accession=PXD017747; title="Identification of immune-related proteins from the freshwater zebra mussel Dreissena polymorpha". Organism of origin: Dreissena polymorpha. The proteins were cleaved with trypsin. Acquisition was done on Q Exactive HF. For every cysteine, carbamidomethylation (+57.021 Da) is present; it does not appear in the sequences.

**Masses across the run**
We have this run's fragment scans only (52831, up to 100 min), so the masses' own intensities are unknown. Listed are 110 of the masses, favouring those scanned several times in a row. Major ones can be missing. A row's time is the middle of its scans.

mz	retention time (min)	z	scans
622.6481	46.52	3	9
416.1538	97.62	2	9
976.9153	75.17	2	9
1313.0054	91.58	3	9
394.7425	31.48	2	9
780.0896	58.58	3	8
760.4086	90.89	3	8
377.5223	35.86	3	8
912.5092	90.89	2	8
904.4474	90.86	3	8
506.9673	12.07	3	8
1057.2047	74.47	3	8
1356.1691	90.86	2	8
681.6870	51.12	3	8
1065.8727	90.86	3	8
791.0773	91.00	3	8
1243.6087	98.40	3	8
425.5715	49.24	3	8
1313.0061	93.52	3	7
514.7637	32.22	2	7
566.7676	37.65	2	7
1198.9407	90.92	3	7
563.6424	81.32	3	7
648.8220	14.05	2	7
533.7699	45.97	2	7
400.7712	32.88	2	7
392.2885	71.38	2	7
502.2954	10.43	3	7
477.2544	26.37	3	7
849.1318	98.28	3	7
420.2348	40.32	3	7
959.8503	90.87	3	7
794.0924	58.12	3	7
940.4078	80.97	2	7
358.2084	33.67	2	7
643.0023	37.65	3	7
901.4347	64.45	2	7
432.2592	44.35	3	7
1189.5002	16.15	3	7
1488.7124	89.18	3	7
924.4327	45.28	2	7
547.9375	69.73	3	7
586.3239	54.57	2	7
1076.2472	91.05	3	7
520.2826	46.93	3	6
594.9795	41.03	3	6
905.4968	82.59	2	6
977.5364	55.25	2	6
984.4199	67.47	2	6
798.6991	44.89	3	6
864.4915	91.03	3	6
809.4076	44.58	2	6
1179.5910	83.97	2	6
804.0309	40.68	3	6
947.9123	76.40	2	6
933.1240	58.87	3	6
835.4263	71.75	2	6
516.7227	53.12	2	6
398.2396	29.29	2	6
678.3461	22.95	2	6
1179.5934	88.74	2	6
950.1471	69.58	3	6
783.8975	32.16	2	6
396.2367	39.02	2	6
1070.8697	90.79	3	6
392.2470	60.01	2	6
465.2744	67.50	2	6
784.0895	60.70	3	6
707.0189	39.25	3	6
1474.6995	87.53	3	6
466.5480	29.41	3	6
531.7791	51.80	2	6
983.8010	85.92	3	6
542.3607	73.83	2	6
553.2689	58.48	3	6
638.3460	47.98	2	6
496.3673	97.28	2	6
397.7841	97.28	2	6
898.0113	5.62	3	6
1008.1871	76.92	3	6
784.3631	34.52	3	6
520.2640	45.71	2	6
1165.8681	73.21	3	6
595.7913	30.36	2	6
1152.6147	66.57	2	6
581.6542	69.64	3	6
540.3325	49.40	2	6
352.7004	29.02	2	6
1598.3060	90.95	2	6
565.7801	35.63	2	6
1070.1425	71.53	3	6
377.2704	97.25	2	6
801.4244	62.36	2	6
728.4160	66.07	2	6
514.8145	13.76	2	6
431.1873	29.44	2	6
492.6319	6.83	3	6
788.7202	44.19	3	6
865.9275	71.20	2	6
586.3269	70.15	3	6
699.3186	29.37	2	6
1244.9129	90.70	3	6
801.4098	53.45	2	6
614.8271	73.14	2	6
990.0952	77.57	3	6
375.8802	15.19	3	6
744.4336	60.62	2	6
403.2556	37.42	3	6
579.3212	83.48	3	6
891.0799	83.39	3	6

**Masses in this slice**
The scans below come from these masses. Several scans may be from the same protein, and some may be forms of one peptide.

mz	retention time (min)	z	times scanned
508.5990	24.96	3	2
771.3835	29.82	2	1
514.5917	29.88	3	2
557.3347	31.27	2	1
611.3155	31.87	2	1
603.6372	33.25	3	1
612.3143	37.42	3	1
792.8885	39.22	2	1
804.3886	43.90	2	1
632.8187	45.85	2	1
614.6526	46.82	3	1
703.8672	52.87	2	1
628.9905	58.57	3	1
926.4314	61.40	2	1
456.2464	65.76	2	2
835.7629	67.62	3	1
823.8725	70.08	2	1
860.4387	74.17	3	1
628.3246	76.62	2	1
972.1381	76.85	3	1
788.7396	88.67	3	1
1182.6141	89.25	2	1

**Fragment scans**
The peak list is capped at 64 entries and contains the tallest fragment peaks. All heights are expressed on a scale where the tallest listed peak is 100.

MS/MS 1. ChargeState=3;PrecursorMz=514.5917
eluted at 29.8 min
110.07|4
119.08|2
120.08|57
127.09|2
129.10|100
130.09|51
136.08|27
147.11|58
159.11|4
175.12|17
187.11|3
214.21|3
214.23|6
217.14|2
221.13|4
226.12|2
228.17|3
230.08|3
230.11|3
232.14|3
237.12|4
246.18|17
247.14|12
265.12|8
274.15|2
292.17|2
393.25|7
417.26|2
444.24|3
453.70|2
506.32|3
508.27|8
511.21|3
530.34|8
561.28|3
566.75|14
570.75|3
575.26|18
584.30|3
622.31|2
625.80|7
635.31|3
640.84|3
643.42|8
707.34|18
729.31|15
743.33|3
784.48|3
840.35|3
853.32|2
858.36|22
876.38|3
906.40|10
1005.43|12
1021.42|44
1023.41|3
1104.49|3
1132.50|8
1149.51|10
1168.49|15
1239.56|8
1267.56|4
Identified fragments: y1 = 147.11, y2 = 246.18, y3 = 393.25, y4 = 508.27, y10++ = 561.28, y11++ = 625.80, y12++ = 707.34, b2 = 292.17, b10 = 1149.51, b10++ = 575.26, y1-H2O = 129.10, y1-NH3 = 130.09, y2-H2O = 228.17, b2-H2O = 274.15, b10-NH3 = 1132.50, b10-NH3++ = 566.75, int. FV = 247.14, immonium F = 120.08, immonium Y = 136.08
Sequence: KYEGGREVDDFVK
Chance of being right: 99%
Protein: Protein disulfide-isomerase (DPMN_114495, A0A9D4QRL5)

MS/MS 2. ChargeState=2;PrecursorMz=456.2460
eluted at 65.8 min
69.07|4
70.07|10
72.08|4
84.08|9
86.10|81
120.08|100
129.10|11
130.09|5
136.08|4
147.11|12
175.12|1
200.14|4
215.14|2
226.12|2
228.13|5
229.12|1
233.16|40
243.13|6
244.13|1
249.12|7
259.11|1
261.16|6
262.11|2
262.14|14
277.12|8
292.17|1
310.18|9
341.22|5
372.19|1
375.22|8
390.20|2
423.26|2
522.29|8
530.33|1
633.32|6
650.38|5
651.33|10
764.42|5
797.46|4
Identified fragments: y1 = 147.11, y2 = 262.14, y3 = 375.22, y4 = 522.29, y5 = 651.33, y6 = 764.42, b2 = 261.16, b3 = 390.20, y1-H2O = 129.10, y1-NH3 = 130.09, y2-H2O = 244.13, y5-H2O = 633.32, b3-H2O = 372.19, a2 = 233.16, int. LE-CO = 215.14, int. ID = 229.12, int. LE = 243.13, int. EF-CO = 249.12, int. EF-H2O = 259.11, int. EF = 277.12, immonium K-NH3 = 84.08, immonium L/I = 86.10, immonium F = 120.08
Sequence: FLEFIDK
Chance of being right: 99%
Protein: 1-phosphatidylinositol-5-phosphate 4-kinase (DPMN_063419, A0A9D4CAY5)

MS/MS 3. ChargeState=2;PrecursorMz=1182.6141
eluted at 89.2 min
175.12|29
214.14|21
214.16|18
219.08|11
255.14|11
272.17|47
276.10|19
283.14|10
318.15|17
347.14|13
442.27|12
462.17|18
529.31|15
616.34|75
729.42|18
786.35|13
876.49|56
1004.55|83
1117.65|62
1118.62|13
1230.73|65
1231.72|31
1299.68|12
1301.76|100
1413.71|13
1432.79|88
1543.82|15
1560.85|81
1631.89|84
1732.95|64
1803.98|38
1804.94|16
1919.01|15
Identified fragments: y1 = 175.12, y2 = 272.17, y4 = 442.27, y5 = 529.31, y6 = 616.34, y7 = 729.42, y8 = 876.49, y9 = 1004.55, y10 = 1117.65, y11 = 1230.73, y12 = 1301.76, y13 = 1432.79, y14 = 1560.85, y15 = 1631.89, y16 = 1732.95, y17 = 1803.98, y18 = 1919.01, b3 = 318.15, y2-NH3 = 255.14, y14-NH3 = 1543.82, b8-H2O = 786.35, int. AM[Oxidation] = 219.08, int. M[Oxidation]Q = 276.10, int. AM[Oxidation]Q = 347.14, int. AM[Oxidation]QD = 462.17
Sequence: VAM[Oxidation]QDATAQMALLQFISSGLPR
Chance of being right: 90%
Protein: Aconitate hydratase, mitochondrial (DPMN_035060, A0A9D4RML8)

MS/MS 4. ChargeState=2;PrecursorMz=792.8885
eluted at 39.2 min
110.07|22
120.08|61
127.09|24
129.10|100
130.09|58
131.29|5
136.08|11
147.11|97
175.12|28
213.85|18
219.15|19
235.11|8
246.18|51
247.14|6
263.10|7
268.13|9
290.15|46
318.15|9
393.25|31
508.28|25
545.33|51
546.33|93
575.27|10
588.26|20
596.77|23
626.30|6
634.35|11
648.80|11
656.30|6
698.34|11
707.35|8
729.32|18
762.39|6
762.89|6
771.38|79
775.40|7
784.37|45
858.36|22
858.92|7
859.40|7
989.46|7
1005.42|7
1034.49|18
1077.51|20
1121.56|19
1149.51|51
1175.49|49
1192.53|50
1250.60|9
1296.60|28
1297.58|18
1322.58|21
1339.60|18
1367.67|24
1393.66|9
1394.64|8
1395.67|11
Relative to scan 1, this peptide measures about 43.01 Da heavier. Recurring here: that scan's y1, y2, y3, y4 and y12++. Moved by the same mass, divided by the ion's charge: scan 1's b10 to 1192.53, b10++ to 596.77.
Identified fragments: y1 = 147.11, y2 = 246.18, y3 = 393.25, y4 = 508.28, y10 = 1121.56, y11 = 1250.60, y12++ = 707.35, b9 = 1077.51, b10 = 1192.53, b10++ = 596.77, b11 = 1339.60, y1-H2O = 129.10, y1-NH3 = 130.09, y12-H2O = 1395.67, y12-H2O++ = 698.34, b2-NH3 = 318.15, b10-NH3 = 1175.49, b10-NH3++ = 588.26, b11-NH3 = 1322.58, precursor-NH3++ = 784.37, int. FV-CO = 219.15, int. DF-CO = 235.11, int. FV = 247.14, int. DF = 263.10, immonium F = 120.08, immonium Y = 136.08
Sequence: K[Carbamyl]YEGGREVDDFVK
Chance of being right: 85%
Protein: Protein disulfide-isomerase (DPMN_114495, A0A9D4QRL5)

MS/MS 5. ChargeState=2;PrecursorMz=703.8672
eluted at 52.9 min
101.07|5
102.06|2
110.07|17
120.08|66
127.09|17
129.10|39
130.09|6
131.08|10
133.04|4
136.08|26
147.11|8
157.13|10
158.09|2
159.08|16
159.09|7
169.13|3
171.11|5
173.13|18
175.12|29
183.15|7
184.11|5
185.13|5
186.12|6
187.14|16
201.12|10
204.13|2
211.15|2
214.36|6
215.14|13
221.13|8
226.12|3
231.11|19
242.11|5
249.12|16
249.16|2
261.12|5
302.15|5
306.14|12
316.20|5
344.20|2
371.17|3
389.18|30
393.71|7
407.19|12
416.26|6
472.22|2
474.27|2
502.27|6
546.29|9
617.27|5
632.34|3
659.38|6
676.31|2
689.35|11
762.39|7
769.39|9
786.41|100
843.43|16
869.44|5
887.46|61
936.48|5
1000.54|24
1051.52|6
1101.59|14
Identified fragments: y1 = 175.12, y3 = 416.26, y6 = 689.35, y7 = 786.41, y7++ = 393.71, y8 = 887.46, y9 = 1000.54, y10 = 1101.59, b2 = 159.08, b3 = 306.14, b4 = 407.19, y1-NH3 = 158.09, y7-NH3 = 769.39, y8-H2O = 869.44, b4-H2O = 389.18, b5-H2O = 502.27, a2 = 131.08, int. TI-CO = 187.14, int. TI = 215.14, int. FT-CO = 221.13, int. FT-H2O = 231.11, int. PGS = 242.11, int. FT = 249.12, immonium Q = 101.07, immonium E = 102.06, immonium F = 120.08
Sequence: SAFTITPGSEQIR
Chance of being right: 99%
Protein: Aconitate hydratase, mitochondrial (DPMN_035060, A0A9D4RML8)

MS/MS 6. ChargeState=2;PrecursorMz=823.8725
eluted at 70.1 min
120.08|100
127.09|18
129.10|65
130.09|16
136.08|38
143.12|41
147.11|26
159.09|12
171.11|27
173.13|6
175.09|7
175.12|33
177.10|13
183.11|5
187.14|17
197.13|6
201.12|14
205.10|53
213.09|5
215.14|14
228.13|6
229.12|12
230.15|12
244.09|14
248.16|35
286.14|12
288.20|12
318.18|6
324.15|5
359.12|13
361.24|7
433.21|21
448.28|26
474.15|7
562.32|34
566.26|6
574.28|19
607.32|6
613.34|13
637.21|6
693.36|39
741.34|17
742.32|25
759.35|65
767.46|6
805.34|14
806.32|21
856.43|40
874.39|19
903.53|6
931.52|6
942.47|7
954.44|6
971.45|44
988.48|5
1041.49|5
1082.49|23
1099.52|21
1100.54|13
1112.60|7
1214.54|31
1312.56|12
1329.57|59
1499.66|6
Identified fragments: y1 = 147.11, y2 = 248.16, y3 = 361.24, y4 = 448.28, y5 = 562.32, y6 = 693.36, y7 = 856.43, y8 = 971.45, y9 = 1099.52, y10 = 1214.54, y11 = 1329.57, y13 = 1499.66, b2 = 205.10, b3 = 318.18, b4 = 433.21, y1-H2O = 129.10, y1-NH3 = 130.09, y2-H2O = 230.15, y8-NH3 = 954.44, y9-NH3 = 1082.49, y13-H2O++ = 741.34, a2 = 177.10, int. GI-CO = 143.12, int. GI = 171.11, int. SL-CO = 173.13, int. SL-H2O = 183.11, int. LT-CO = 187.14, int. LT-H2O = 197.13, int. SL = 201.12, int. LT = 215.14, int. ID = 229.12, int. DQ = 244.09, int. GID = 286.14, int. DDQ = 359.12, int. DDQD = 474.15, immonium F = 120.08, immonium Y = 136.08
Sequence: FGIDDQDYMNSLTK
Chance of being right: 99%
Protein: 1-phosphatidylinositol-5-phosphate 4-kinase (DPMN_063419, A0A9D4CAY5)

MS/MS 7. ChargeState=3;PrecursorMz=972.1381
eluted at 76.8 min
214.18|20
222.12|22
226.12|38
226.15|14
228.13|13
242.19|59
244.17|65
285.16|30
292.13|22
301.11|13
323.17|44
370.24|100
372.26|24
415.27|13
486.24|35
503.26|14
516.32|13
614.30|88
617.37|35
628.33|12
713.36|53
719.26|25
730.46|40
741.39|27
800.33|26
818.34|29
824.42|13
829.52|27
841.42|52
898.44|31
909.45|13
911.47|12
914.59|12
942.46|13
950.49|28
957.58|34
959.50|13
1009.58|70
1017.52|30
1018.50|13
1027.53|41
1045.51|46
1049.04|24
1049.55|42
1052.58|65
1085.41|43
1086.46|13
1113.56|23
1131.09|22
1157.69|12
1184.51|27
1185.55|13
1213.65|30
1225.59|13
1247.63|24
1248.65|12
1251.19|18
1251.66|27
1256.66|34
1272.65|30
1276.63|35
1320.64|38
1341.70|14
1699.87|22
Identified fragments: y2 = 244.17, y3 = 415.27, y5 = 741.39, y8 = 1052.58, y10 = 1256.66, y17++ = 1049.04, y21++ = 1248.65, b7 = 719.26, b8 = 818.34, y2-H2O = 226.15, b8-H2O = 800.33, y17++ M+1 = 1049.55
Sequence: MDATANDVPPQYQVQGFPTIYYK[Carbamyl]PK
Chance of being right: 30%
Protein: Protein disulfide-isomerase (DPMN_114495, A0A9D4QRL5), if the peptide is right

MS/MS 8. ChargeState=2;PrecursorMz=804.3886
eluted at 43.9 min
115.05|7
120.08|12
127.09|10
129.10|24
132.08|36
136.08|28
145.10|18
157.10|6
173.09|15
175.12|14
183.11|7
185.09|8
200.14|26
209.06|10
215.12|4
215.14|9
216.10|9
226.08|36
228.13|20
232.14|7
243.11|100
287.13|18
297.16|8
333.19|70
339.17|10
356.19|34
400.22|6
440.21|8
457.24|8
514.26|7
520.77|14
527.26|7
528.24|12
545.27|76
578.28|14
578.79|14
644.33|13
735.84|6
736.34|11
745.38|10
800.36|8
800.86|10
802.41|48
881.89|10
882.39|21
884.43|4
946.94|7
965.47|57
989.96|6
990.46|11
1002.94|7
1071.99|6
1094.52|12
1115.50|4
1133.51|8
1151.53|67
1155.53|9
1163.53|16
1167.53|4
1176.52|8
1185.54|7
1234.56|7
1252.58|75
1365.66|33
Identified fragments: y1 = 175.12, y2 = 232.14, y3 = 333.19, y5 = 545.27, y6 = 644.33, y7 = 745.38, y8 = 802.41, y9 = 965.47, y10 = 1094.52, y11 = 1151.53, y12 = 1252.58, y13 = 1365.66, b2 = 243.11, b3 = 356.19, b4 = 457.24, b5 = 514.26, y5-H2O = 527.26, y5-NH3 = 528.24, y12-H2O = 1234.56, b2-NH3 = 226.08, b3-NH3 = 339.17, b4-NH3 = 440.21, a2 = 215.12, int. LT = 215.14, int. QLTG = 400.22, immonium Y = 136.08
Sequence: NQLTGEYGTVPDTGR
Chance of being right: 99%
Protein: Aconitate hydratase, mitochondrial (DPMN_035060, A0A9D4RML8)

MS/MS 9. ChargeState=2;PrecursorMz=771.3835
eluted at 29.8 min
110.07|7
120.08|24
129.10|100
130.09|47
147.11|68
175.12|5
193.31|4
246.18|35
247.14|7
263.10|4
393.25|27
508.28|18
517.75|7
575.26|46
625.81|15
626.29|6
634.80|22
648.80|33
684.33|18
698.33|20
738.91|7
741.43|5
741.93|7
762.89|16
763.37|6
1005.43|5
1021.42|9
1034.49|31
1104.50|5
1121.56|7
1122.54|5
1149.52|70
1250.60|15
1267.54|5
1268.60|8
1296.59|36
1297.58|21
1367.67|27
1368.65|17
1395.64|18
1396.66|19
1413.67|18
Same neutral mass as scan 1, in a different charge state and at about the same time. Shared peaks include that scan's b10, b10++, y1, y2, y3, y4 and y11++.
Identified fragments: y1 = 147.11, y2 = 246.18, y3 = 393.25, y4 = 508.28, y10 = 1121.56, y11 = 1250.60, y11++ = 625.81, y12 = 1413.67, b9 = 1034.49, b9++ = 517.75, b10 = 1149.52, b10++ = 575.26, b11 = 1296.59, b11++ = 648.80, b12 = 1395.64, b12++ = 698.33, y1-H2O = 129.10, y1-NH3 = 130.09, int. FV = 247.14, int. DF = 263.10, immonium F = 120.08
Sequence: KYEGGREVDDFVK
Chance of being right: 99%
Protein: Protein disulfide-isomerase (DPMN_114495, A0A9D4QRL5)

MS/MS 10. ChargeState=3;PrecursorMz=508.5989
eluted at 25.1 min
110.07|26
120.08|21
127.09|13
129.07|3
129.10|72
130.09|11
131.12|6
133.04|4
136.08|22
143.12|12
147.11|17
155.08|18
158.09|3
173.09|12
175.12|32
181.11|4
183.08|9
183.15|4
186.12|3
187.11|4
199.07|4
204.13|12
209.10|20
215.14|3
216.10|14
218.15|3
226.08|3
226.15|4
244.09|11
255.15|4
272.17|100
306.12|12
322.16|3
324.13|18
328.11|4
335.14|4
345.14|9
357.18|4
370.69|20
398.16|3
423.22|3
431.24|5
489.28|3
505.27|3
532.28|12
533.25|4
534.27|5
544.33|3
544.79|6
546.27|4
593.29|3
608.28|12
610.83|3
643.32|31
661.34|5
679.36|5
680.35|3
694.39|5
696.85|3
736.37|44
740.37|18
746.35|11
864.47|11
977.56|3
Identified fragments: y1 = 147.11, y2 = 204.13, y5 = 532.28, y6 = 679.36, y7 = 736.37, y8 = 864.47, y9 = 977.56, y9++ = 489.28, y11++ = 610.83, y12++ = 661.34, y1-H2O = 129.10, y1-NH3 = 130.09, y2-H2O = 186.12, y2-NH3 = 187.11, y10-H2O++ = 544.79, b2-H2O = 183.08, b4-H2O = 398.16, a2 = 173.09, int. TNE = 345.14, int. NEL = 357.18, immonium F = 120.08
Sequence: EATNELKGFGRDGK picked at isotope +2
Chance of being right: 99%
Protein: Protein disulfide-isomerase (DPMN_114495, A0A9D4QRL5)

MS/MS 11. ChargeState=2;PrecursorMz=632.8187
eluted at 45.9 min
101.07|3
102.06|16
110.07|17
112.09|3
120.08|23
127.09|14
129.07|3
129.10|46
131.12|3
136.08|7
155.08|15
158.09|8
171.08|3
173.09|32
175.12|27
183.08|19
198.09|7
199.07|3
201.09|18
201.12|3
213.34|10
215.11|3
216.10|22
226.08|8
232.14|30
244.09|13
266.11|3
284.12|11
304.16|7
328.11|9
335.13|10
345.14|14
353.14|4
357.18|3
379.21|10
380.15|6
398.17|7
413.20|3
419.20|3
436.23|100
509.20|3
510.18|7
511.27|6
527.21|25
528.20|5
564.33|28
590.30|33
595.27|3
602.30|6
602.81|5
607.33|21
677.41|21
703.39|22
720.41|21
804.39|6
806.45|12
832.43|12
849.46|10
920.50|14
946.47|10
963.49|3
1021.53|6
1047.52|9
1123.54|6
Identified fragments: nothing assigned
Sequence: unknown

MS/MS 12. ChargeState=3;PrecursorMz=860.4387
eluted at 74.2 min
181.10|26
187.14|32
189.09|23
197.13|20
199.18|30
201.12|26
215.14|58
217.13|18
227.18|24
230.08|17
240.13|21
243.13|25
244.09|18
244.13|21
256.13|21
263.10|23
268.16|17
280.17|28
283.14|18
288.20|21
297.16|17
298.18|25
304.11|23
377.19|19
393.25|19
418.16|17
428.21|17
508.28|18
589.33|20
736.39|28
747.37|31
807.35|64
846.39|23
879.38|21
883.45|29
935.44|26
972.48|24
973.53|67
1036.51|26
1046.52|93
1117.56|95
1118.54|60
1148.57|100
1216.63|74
Identified fragments: y3 = 393.25, y3++ = 197.13, y4 = 508.28, y6 = 736.39, y7 = 883.45, y8 = 1046.52, y9 = 1117.56, y10 = 1216.63, b2 = 189.09, b3 = 304.11, b4 = 418.16, b8 = 879.38, y5-H2O = 589.33, int. PTV-H2O = 280.17, int. PTV = 298.18
Sequence: TSDNADKFGKPTVVAYFEVDFVK picked at isotope +2
Chance of being right: 99%
Protein: Protein disulfide-isomerase (DPMN_114495, A0A9D4QRL5)

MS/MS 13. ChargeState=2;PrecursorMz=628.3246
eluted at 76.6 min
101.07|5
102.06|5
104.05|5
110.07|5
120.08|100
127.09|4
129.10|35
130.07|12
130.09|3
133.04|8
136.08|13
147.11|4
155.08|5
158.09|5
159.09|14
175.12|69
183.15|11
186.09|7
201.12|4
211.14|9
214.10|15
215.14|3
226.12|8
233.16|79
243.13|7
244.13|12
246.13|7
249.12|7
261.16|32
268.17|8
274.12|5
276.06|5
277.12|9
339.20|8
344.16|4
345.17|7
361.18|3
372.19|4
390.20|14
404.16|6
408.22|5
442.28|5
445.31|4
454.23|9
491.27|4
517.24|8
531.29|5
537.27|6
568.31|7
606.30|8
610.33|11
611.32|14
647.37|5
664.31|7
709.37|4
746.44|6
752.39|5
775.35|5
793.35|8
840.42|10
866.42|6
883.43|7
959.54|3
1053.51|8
Compared with scan 2, the neutral mass is about 344.16 Da heavier. Recurring here: that scan's b2 and b3. Moved by the same mass: scan 2's y1 to 491.27 (y4 here), y2 to 606.30 (y5 here).
Identified fragments: y4 = 491.27, y5 = 606.30, b2 = 261.16, b3 = 390.20, b4 = 537.27, b8 = 1053.51, b3-H2O = 372.19, a2 = 233.16, int. DKC = 404.16, int. IDKC = 517.24, immonium E = 102.06, immonium F = 120.08, immonium C(cam) = 133.04
Sequence: FLEFIDKCIA
Chance of being right: 99%
Protein: 1-phosphatidylinositol-5-phosphate 4-kinase (DPMN_063419, A0A9D4CAY5)

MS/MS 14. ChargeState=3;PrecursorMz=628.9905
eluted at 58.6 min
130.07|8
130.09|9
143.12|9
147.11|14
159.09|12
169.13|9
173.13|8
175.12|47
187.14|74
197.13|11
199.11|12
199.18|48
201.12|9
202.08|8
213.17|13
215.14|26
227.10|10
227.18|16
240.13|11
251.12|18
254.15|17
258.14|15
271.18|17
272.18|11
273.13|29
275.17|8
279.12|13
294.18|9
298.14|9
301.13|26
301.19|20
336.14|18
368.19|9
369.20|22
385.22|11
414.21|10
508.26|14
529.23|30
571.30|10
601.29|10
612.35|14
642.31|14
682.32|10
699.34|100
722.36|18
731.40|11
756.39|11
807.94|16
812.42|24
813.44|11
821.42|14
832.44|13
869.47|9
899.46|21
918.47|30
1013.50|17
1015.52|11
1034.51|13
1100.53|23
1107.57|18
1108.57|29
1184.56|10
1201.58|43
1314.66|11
Identified fragments: y1 = 175.12, y3 = 369.20, y4 = 529.23, y5 = 642.31, y6 = 699.34, y7 = 812.42, y8 = 899.46, y9 = 1013.50, y10 = 1100.53, y11 = 1201.58, y11++ = 601.29, y12 = 1314.66, b2 = 271.18, b3 = 385.22, b4 = 571.30, y6-NH3 = 682.32, y11-NH3 = 1184.56, b2-NH3 = 254.15, b3-NH3 = 368.19, int. SLG-H2O = 240.13, int. SLG = 258.14, int. NWI = 414.21, immonium W = 159.09
Sequence: VK[Carbamyl]NWITSNSLGLCGHR
Chance of being right: 80%
Also possible: [Carbamyl]-VKNWITSNSLGLCGHR (prob. 10%)
Protein: Protein disulfide-isomerase (DPMN_114495, A0A9D4QRL5)

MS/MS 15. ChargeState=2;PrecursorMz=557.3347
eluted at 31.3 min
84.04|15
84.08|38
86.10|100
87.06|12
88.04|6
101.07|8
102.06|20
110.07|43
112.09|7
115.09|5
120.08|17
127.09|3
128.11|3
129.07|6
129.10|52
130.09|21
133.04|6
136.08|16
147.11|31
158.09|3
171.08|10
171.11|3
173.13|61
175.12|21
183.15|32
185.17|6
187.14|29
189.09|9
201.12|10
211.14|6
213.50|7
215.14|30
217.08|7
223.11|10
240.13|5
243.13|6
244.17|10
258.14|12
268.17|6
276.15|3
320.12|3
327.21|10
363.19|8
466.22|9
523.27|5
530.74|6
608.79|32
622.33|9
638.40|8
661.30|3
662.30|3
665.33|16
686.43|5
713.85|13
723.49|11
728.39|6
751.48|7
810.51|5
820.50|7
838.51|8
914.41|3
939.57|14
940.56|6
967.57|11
Identified fragments: y1 = 147.11, y2 = 276.15, y3 = 363.19, b2 = 171.11, b3 = 327.21, b6 = 638.40, b7 = 751.48, b8 = 838.51, b9 = 967.57, y1-H2O = 129.10, y1-NH3 = 130.09, y2-H2O = 258.14, b8-H2O = 820.50, a7 = 723.49, immonium E-H2O = 84.04, immonium K-NH3 = 84.08, immonium L/I = 86.10, immonium E = 102.06, immonium R-NH3 = 112.09
Sequence: LGRPLTLSEK
Chance of being right: 99%
Protein: Aconitate hydratase, mitochondrial (DPMN_035060, A0A9D4RML8)

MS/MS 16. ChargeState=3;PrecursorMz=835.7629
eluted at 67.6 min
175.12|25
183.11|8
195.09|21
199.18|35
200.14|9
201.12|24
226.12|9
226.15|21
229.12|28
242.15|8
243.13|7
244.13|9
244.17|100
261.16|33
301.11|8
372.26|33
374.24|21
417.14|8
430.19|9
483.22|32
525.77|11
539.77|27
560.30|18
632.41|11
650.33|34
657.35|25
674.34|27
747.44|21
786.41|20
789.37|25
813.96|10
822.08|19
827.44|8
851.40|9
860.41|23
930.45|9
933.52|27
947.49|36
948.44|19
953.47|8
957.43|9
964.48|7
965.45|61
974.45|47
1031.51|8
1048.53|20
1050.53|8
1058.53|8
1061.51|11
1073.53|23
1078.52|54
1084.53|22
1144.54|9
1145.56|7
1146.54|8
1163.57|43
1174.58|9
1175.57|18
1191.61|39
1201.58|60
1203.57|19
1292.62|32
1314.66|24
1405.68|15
Identified fragments: y2 = 261.16, y3 = 374.24, y5 = 560.30, y6 = 674.34, y7 = 789.37, y8 = 860.41, y9 = 974.45, y10 = 1073.53, y11 = 1144.54, y12 = 1201.58, y13 = 1314.66, b2 = 195.09, b6 = 650.33, b8 = 851.40, b9 = 965.45, b9++ = 483.22, b10 = 1078.52, b10++ = 539.77, b11 = 1191.61, y9-NH3 = 957.43, b10-NH3 = 1061.51, b11-NH3 = 1174.58, b19-H2O++ = 964.48, a10 = 1050.53, int. IS-H2O = 183.11, int. IS = 201.12, int. LD = 229.12, int. IGA = 242.15, int. EI = 243.13, int. NAD = 301.11, int. DNIS = 430.19
Sequence: GHLDNISNNLLIGAVNADNGEINK
Chance of being right: 99%
Protein: Aconitate hydratase, mitochondrial (DPMN_035060, A0A9D4RML8)

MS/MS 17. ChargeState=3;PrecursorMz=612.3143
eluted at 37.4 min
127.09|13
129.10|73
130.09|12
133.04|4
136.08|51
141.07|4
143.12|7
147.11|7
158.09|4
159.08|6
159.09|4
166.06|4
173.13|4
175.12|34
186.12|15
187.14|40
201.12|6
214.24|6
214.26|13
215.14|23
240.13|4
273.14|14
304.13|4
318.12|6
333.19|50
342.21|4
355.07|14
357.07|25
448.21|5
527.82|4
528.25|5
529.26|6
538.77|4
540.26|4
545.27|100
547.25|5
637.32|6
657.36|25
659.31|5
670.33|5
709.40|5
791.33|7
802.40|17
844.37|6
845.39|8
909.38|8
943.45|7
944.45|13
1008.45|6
Against scan 8, the neutral mass is about 227.16 Da heavier. Recurring here: that scan's y1, y3, y5 and y8.
Identified fragments: y1 = 175.12, y3 = 333.19, y4 = 448.21, y5 = 545.27, y5++ = 273.14, y8 = 802.40, b3 = 342.21, y1-NH3 = 158.09, b12-NH3++ = 637.32, int. TG-H2O = 141.07, int. TG = 159.08, int. TV-CO = 173.13, int. LT-CO = 187.14, int. TV = 201.12, int. LT = 215.14, immonium Y = 136.08
Sequence: VKNQLTGEYGTVPDTGR
Chance of being right: 90%
Protein: Aconitate hydratase, mitochondrial (DPMN_035060, A0A9D4RML8)

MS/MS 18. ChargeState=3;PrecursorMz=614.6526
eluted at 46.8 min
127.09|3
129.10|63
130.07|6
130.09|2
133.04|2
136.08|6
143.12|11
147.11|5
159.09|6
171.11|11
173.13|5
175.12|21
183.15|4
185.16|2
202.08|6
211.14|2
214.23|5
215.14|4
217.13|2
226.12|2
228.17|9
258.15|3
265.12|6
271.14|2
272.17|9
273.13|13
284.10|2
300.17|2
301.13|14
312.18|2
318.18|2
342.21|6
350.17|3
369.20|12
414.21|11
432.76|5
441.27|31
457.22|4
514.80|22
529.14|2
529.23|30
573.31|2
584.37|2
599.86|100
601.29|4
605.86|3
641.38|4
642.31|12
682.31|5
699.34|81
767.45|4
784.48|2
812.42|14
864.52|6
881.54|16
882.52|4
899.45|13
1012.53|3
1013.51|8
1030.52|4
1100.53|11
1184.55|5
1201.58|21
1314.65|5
Identified fragments: y1 = 175.12, y2 = 312.18, y3 = 369.20, y4 = 529.23, y4++ = 265.12, y5 = 642.31, y6 = 699.34, y6++ = 350.17, y7 = 812.42, y8 = 899.45, y9 = 1013.51, y10 = 1100.53, y11 = 1201.58, y11++ = 601.29, y12 = 1314.65, b2 = 228.17, b3 = 342.21, b5 = 641.38, b9 = 1030.52, y6-NH3 = 682.31, y11-NH3 = 1184.55, b2-NH3 = 211.14, b9-H2O = 1012.53, int. LG-CO = 143.12, int. LG = 171.11, int. SN = 202.08, int. IT = 215.14, int. SLG = 258.15, int. WI-CO = 272.17, int. NW-CO = 273.13, int. WI = 300.17, int. NW = 301.13, int. NWI = 414.21, immonium C(cam) = 133.04, immonium W = 159.09
Sequence: VKNWITSNSLGLCGHR
Chance of being right: 98%
Protein: Protein disulfide-isomerase (DPMN_114495, A0A9D4QRL5)

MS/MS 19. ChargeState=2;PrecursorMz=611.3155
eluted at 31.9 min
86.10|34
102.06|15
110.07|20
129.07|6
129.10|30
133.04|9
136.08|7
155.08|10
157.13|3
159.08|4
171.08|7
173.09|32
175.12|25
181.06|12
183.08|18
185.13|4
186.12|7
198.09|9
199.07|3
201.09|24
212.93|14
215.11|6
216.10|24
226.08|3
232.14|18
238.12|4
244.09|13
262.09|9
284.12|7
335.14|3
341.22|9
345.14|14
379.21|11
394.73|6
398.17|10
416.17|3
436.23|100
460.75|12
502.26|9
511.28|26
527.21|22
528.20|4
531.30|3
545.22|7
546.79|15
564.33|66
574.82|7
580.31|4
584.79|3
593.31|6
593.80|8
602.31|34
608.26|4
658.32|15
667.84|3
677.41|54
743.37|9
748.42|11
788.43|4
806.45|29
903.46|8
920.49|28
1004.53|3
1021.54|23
Identified fragments: y1 = 175.12, y2 = 232.14, y3 = 379.21, y4 = 436.23, y5 = 564.33, y6 = 677.41, y7 = 806.45, y8 = 920.49, y8++ = 460.75, y9 = 1021.54, y9++ = 511.28, y10++ = 546.79, b2 = 201.09, b4 = 416.17, b5 = 545.22, y2-NH3 = 215.11, y7-H2O = 788.43, y7-H2O++ = 394.73, y8-NH3 = 903.46, y9-H2O++ = 502.26, b2-H2O = 183.08, b3-H2O = 284.12, b4-H2O = 398.17, b5-H2O = 527.21, a1 = 102.06, a2 = 173.09, precursor-H2O++ = 602.31, int. KG = 186.12, int. TN-H2O = 198.09, int. TN = 216.10, int. NE-H2O = 226.08, int. NE = 244.09, int. TNE = 345.14, immonium L/I = 86.10
Sequence: EATNELKGFGR
Chance of being right: 99%
Protein: Protein disulfide-isomerase (DPMN_114495, A0A9D4QRL5)

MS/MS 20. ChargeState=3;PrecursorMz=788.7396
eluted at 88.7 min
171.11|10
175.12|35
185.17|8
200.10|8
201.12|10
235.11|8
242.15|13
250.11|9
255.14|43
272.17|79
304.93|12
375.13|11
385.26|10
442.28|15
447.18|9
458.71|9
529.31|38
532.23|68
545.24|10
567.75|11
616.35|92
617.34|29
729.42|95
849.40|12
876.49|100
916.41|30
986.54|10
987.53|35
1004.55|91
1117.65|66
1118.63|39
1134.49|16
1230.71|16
Same neutral mass as scan 3, in a different charge state. A modification may sit on another residue here, which would move the fragments between the two sites. Shared peaks include that scan's y4, y5, y6, y7, y8, y9, y10 and y11.
Identified fragments: y1 = 175.12, y2 = 272.17, y3 = 385.26, y4 = 442.28, y5 = 529.31, y6 = 616.35, y7 = 729.42, y8 = 876.49, y9 = 1004.55, y10 = 1117.65, y11 = 1230.71, b2 = 171.11, b5 = 545.24, b9 = 916.41, b11 = 1134.49, y2-NH3 = 255.14, y9-H2O = 986.54, y9-NH3 = 987.53, int. AQ = 200.10, int. IS = 201.12, int. LQ = 242.15, int. MQD = 375.13
Sequence: VAMQDATAQM[Oxidation]ALLQFISSGLPR
Chance of being right: 98%
Protein: Aconitate hydratase, mitochondrial (DPMN_035060, A0A9D4RML8)

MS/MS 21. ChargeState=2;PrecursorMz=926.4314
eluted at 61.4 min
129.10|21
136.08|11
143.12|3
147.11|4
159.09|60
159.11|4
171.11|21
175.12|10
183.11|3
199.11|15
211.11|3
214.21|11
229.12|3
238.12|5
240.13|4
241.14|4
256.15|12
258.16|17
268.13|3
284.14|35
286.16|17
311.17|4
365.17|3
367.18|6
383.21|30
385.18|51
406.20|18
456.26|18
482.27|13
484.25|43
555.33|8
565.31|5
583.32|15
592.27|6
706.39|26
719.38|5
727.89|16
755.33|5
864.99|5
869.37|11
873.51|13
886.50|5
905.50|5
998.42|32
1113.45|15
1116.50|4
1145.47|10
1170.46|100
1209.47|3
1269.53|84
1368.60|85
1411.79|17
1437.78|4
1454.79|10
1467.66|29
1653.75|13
Identified fragments: y1 = 175.12, y4 = 406.20, y6 = 592.27, y7 = 755.33, y8 = 869.37, y9 = 998.42, y10 = 1113.45, y11 = 1170.46, y12 = 1269.53, y13 = 1368.60, y14 = 1467.66, y15 = 1653.75, b2 = 199.11, b3 = 385.18, b4 = 484.25, b5 = 583.32, b3-H2O = 367.18, b5-H2O = 565.31, a2 = 171.11, a4 = 456.26, a5 = 555.33, int. PW-CO = 256.15, int. PW = 284.14, int. PWV = 383.21, int. PWVV = 482.27, immonium Y = 136.08, immonium W = 159.09
Sequence: TPWVVVGDENYGEGSSR
Chance of being right: 99%
Protein: Aconitate hydratase, mitochondrial (DPMN_035060, A0A9D4RML8)

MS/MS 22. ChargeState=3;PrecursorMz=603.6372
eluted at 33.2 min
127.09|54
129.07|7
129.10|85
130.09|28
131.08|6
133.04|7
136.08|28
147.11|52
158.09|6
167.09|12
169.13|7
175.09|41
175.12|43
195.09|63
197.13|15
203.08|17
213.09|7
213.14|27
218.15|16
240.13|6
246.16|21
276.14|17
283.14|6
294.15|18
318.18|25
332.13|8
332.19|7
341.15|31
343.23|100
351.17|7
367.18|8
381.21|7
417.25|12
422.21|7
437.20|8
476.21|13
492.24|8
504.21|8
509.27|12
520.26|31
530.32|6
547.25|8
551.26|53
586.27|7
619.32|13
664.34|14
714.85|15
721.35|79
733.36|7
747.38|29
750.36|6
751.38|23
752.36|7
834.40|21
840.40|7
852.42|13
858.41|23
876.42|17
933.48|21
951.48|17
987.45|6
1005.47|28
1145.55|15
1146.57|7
Identified fragments: y1 = 147.11, y2 = 218.15, y3 = 381.21, y4 = 509.27, y6 = 721.35, y7 = 858.41, y10 = 1145.55, b2 = 195.09, b3 = 294.15, b4 = 351.17, b5 = 422.21, b6 = 551.26, b7 = 664.34, b8 = 751.38, b9 = 852.42, b10 = 951.48, b14++ = 714.85, y1-H2O = 129.10, y1-NH3 = 130.09, y4-NH3 = 492.24, y7-H2O = 840.40, b3-H2O = 276.14, b8-H2O = 733.36, b8-H2O++ = 367.18, b9-H2O = 834.40, b10-H2O = 933.48, a2 = 167.09, int. GA = 129.07, int. PD = 213.09, int. PDQ = 341.15, int. PDQY = 504.21, immonium Y = 136.08
Sequence: HGVGAEISTVHPDQYAK
Chance of being right: 99%
Protein: 1-phosphatidylinositol-5-phosphate 4-kinase (DPMN_063419, A0A9D4CAY5)

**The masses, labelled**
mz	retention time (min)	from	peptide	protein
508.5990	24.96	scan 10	EATNELKGFGRDGK picked at isotope +2	Protein disulfide-isomerase (A0A9D4QRL5)
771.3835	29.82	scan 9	KYEGGREVDDFVK	Protein disulfide-isomerase (A0A9D4QRL5)
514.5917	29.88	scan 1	KYEGGREVDDFVK	Protein disulfide-isomerase (A0A9D4QRL5)
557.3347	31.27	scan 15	LGRPLTLSEK	Aconitate hydratase, mitochondrial (A0A9D4RML8)
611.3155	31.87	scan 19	EATNELKGFGR	Protein disulfide-isomerase (A0A9D4QRL5)
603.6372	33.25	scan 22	HGVGAEISTVHPDQYAK	1-phosphatidylinositol-5-phosphate 4-kinase (A0A9D4CAY5)
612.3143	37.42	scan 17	VKNQLTGEYGTVPDTGR	Aconitate hydratase, mitochondrial (A0A9D4RML8)
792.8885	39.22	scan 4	K[Carbamyl]YEGGREVDDFVK	Protein disulfide-isomerase (A0A9D4QRL5)
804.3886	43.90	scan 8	NQLTGEYGTVPDTGR	Aconitate hydratase, mitochondrial (A0A9D4RML8)
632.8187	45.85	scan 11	not assigned	-
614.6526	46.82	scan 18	VKNWITSNSLGLCGHR	Protein disulfide-isomerase (A0A9D4QRL5)
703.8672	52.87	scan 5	SAFTITPGSEQIR	Aconitate hydratase, mitochondrial (A0A9D4RML8)
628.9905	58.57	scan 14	VK[Carbamyl]NWITSNSLGLCGHR (site uncertain)	Protein disulfide-isomerase (A0A9D4QRL5)
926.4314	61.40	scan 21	TPWVVVGDENYGEGSSR	Aconitate hydratase, mitochondrial (A0A9D4RML8)
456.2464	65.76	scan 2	FLEFIDK	1-phosphatidylinositol-5-phosphate 4-kinase (A0A9D4CAY5)
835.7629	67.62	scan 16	GHLDNISNNLLIGAVNADNGEINK	Aconitate hydratase, mitochondrial (A0A9D4RML8)
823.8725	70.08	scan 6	FGIDDQDYMNSLTK	1-phosphatidylinositol-5-phosphate 4-kinase (A0A9D4CAY5)
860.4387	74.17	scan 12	TSDNADKFGKPTVVAYFEVDFVK picked at isotope +2	Protein disulfide-isomerase (A0A9D4QRL5)
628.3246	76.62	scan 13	FLEFIDKCIA	1-phosphatidylinositol-5-phosphate 4-kinase (A0A9D4CAY5)
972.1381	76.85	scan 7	MDATANDVPPQYQVQGFPTIYYK[Carbamyl]PK (only a guess)	Protein disulfide-isomerase (A0A9D4QRL5), if the peptide is right
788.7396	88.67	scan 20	VAMQDATAQM[Oxidation]ALLQFISSGLPR	Aconitate hydratase, mitochondrial (A0A9D4RML8)
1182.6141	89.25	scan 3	VAM[Oxidation]QDATAQMALLQFISSGLPR	Aconitate hydratase, mitochondrial (A0A9D4RML8)

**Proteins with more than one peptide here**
- Scans 1, 4, 9, 10, 12, 14, 18 and 19: 5 peptides of Protein disulfide-isomerase (DPMN_114495, A0A9D4QRL5). These scans cover residues 221-259, 449-461 and 466-479 of its 488 residues. Scan 7 may belong here too.
- Scans 2, 6, 13 and 22: 4 peptides of 1-phosphatidylinositol-5-phosphate 4-kinase (DPMN_063419, A0A9D4CAY5). These scans cover residues 104-117, 389-405 and 407-416 of its 416 residues.
- Scans 3, 5, 8, 15, 16, 17, 20 and 21: 7 peptides of Aconitate hydratase, mitochondrial (DPMN_035060, A0A9D4RML8). These scans cover residues 86-95, 123-144, 439-451, 635-675 and 682-698 of its 808 residues.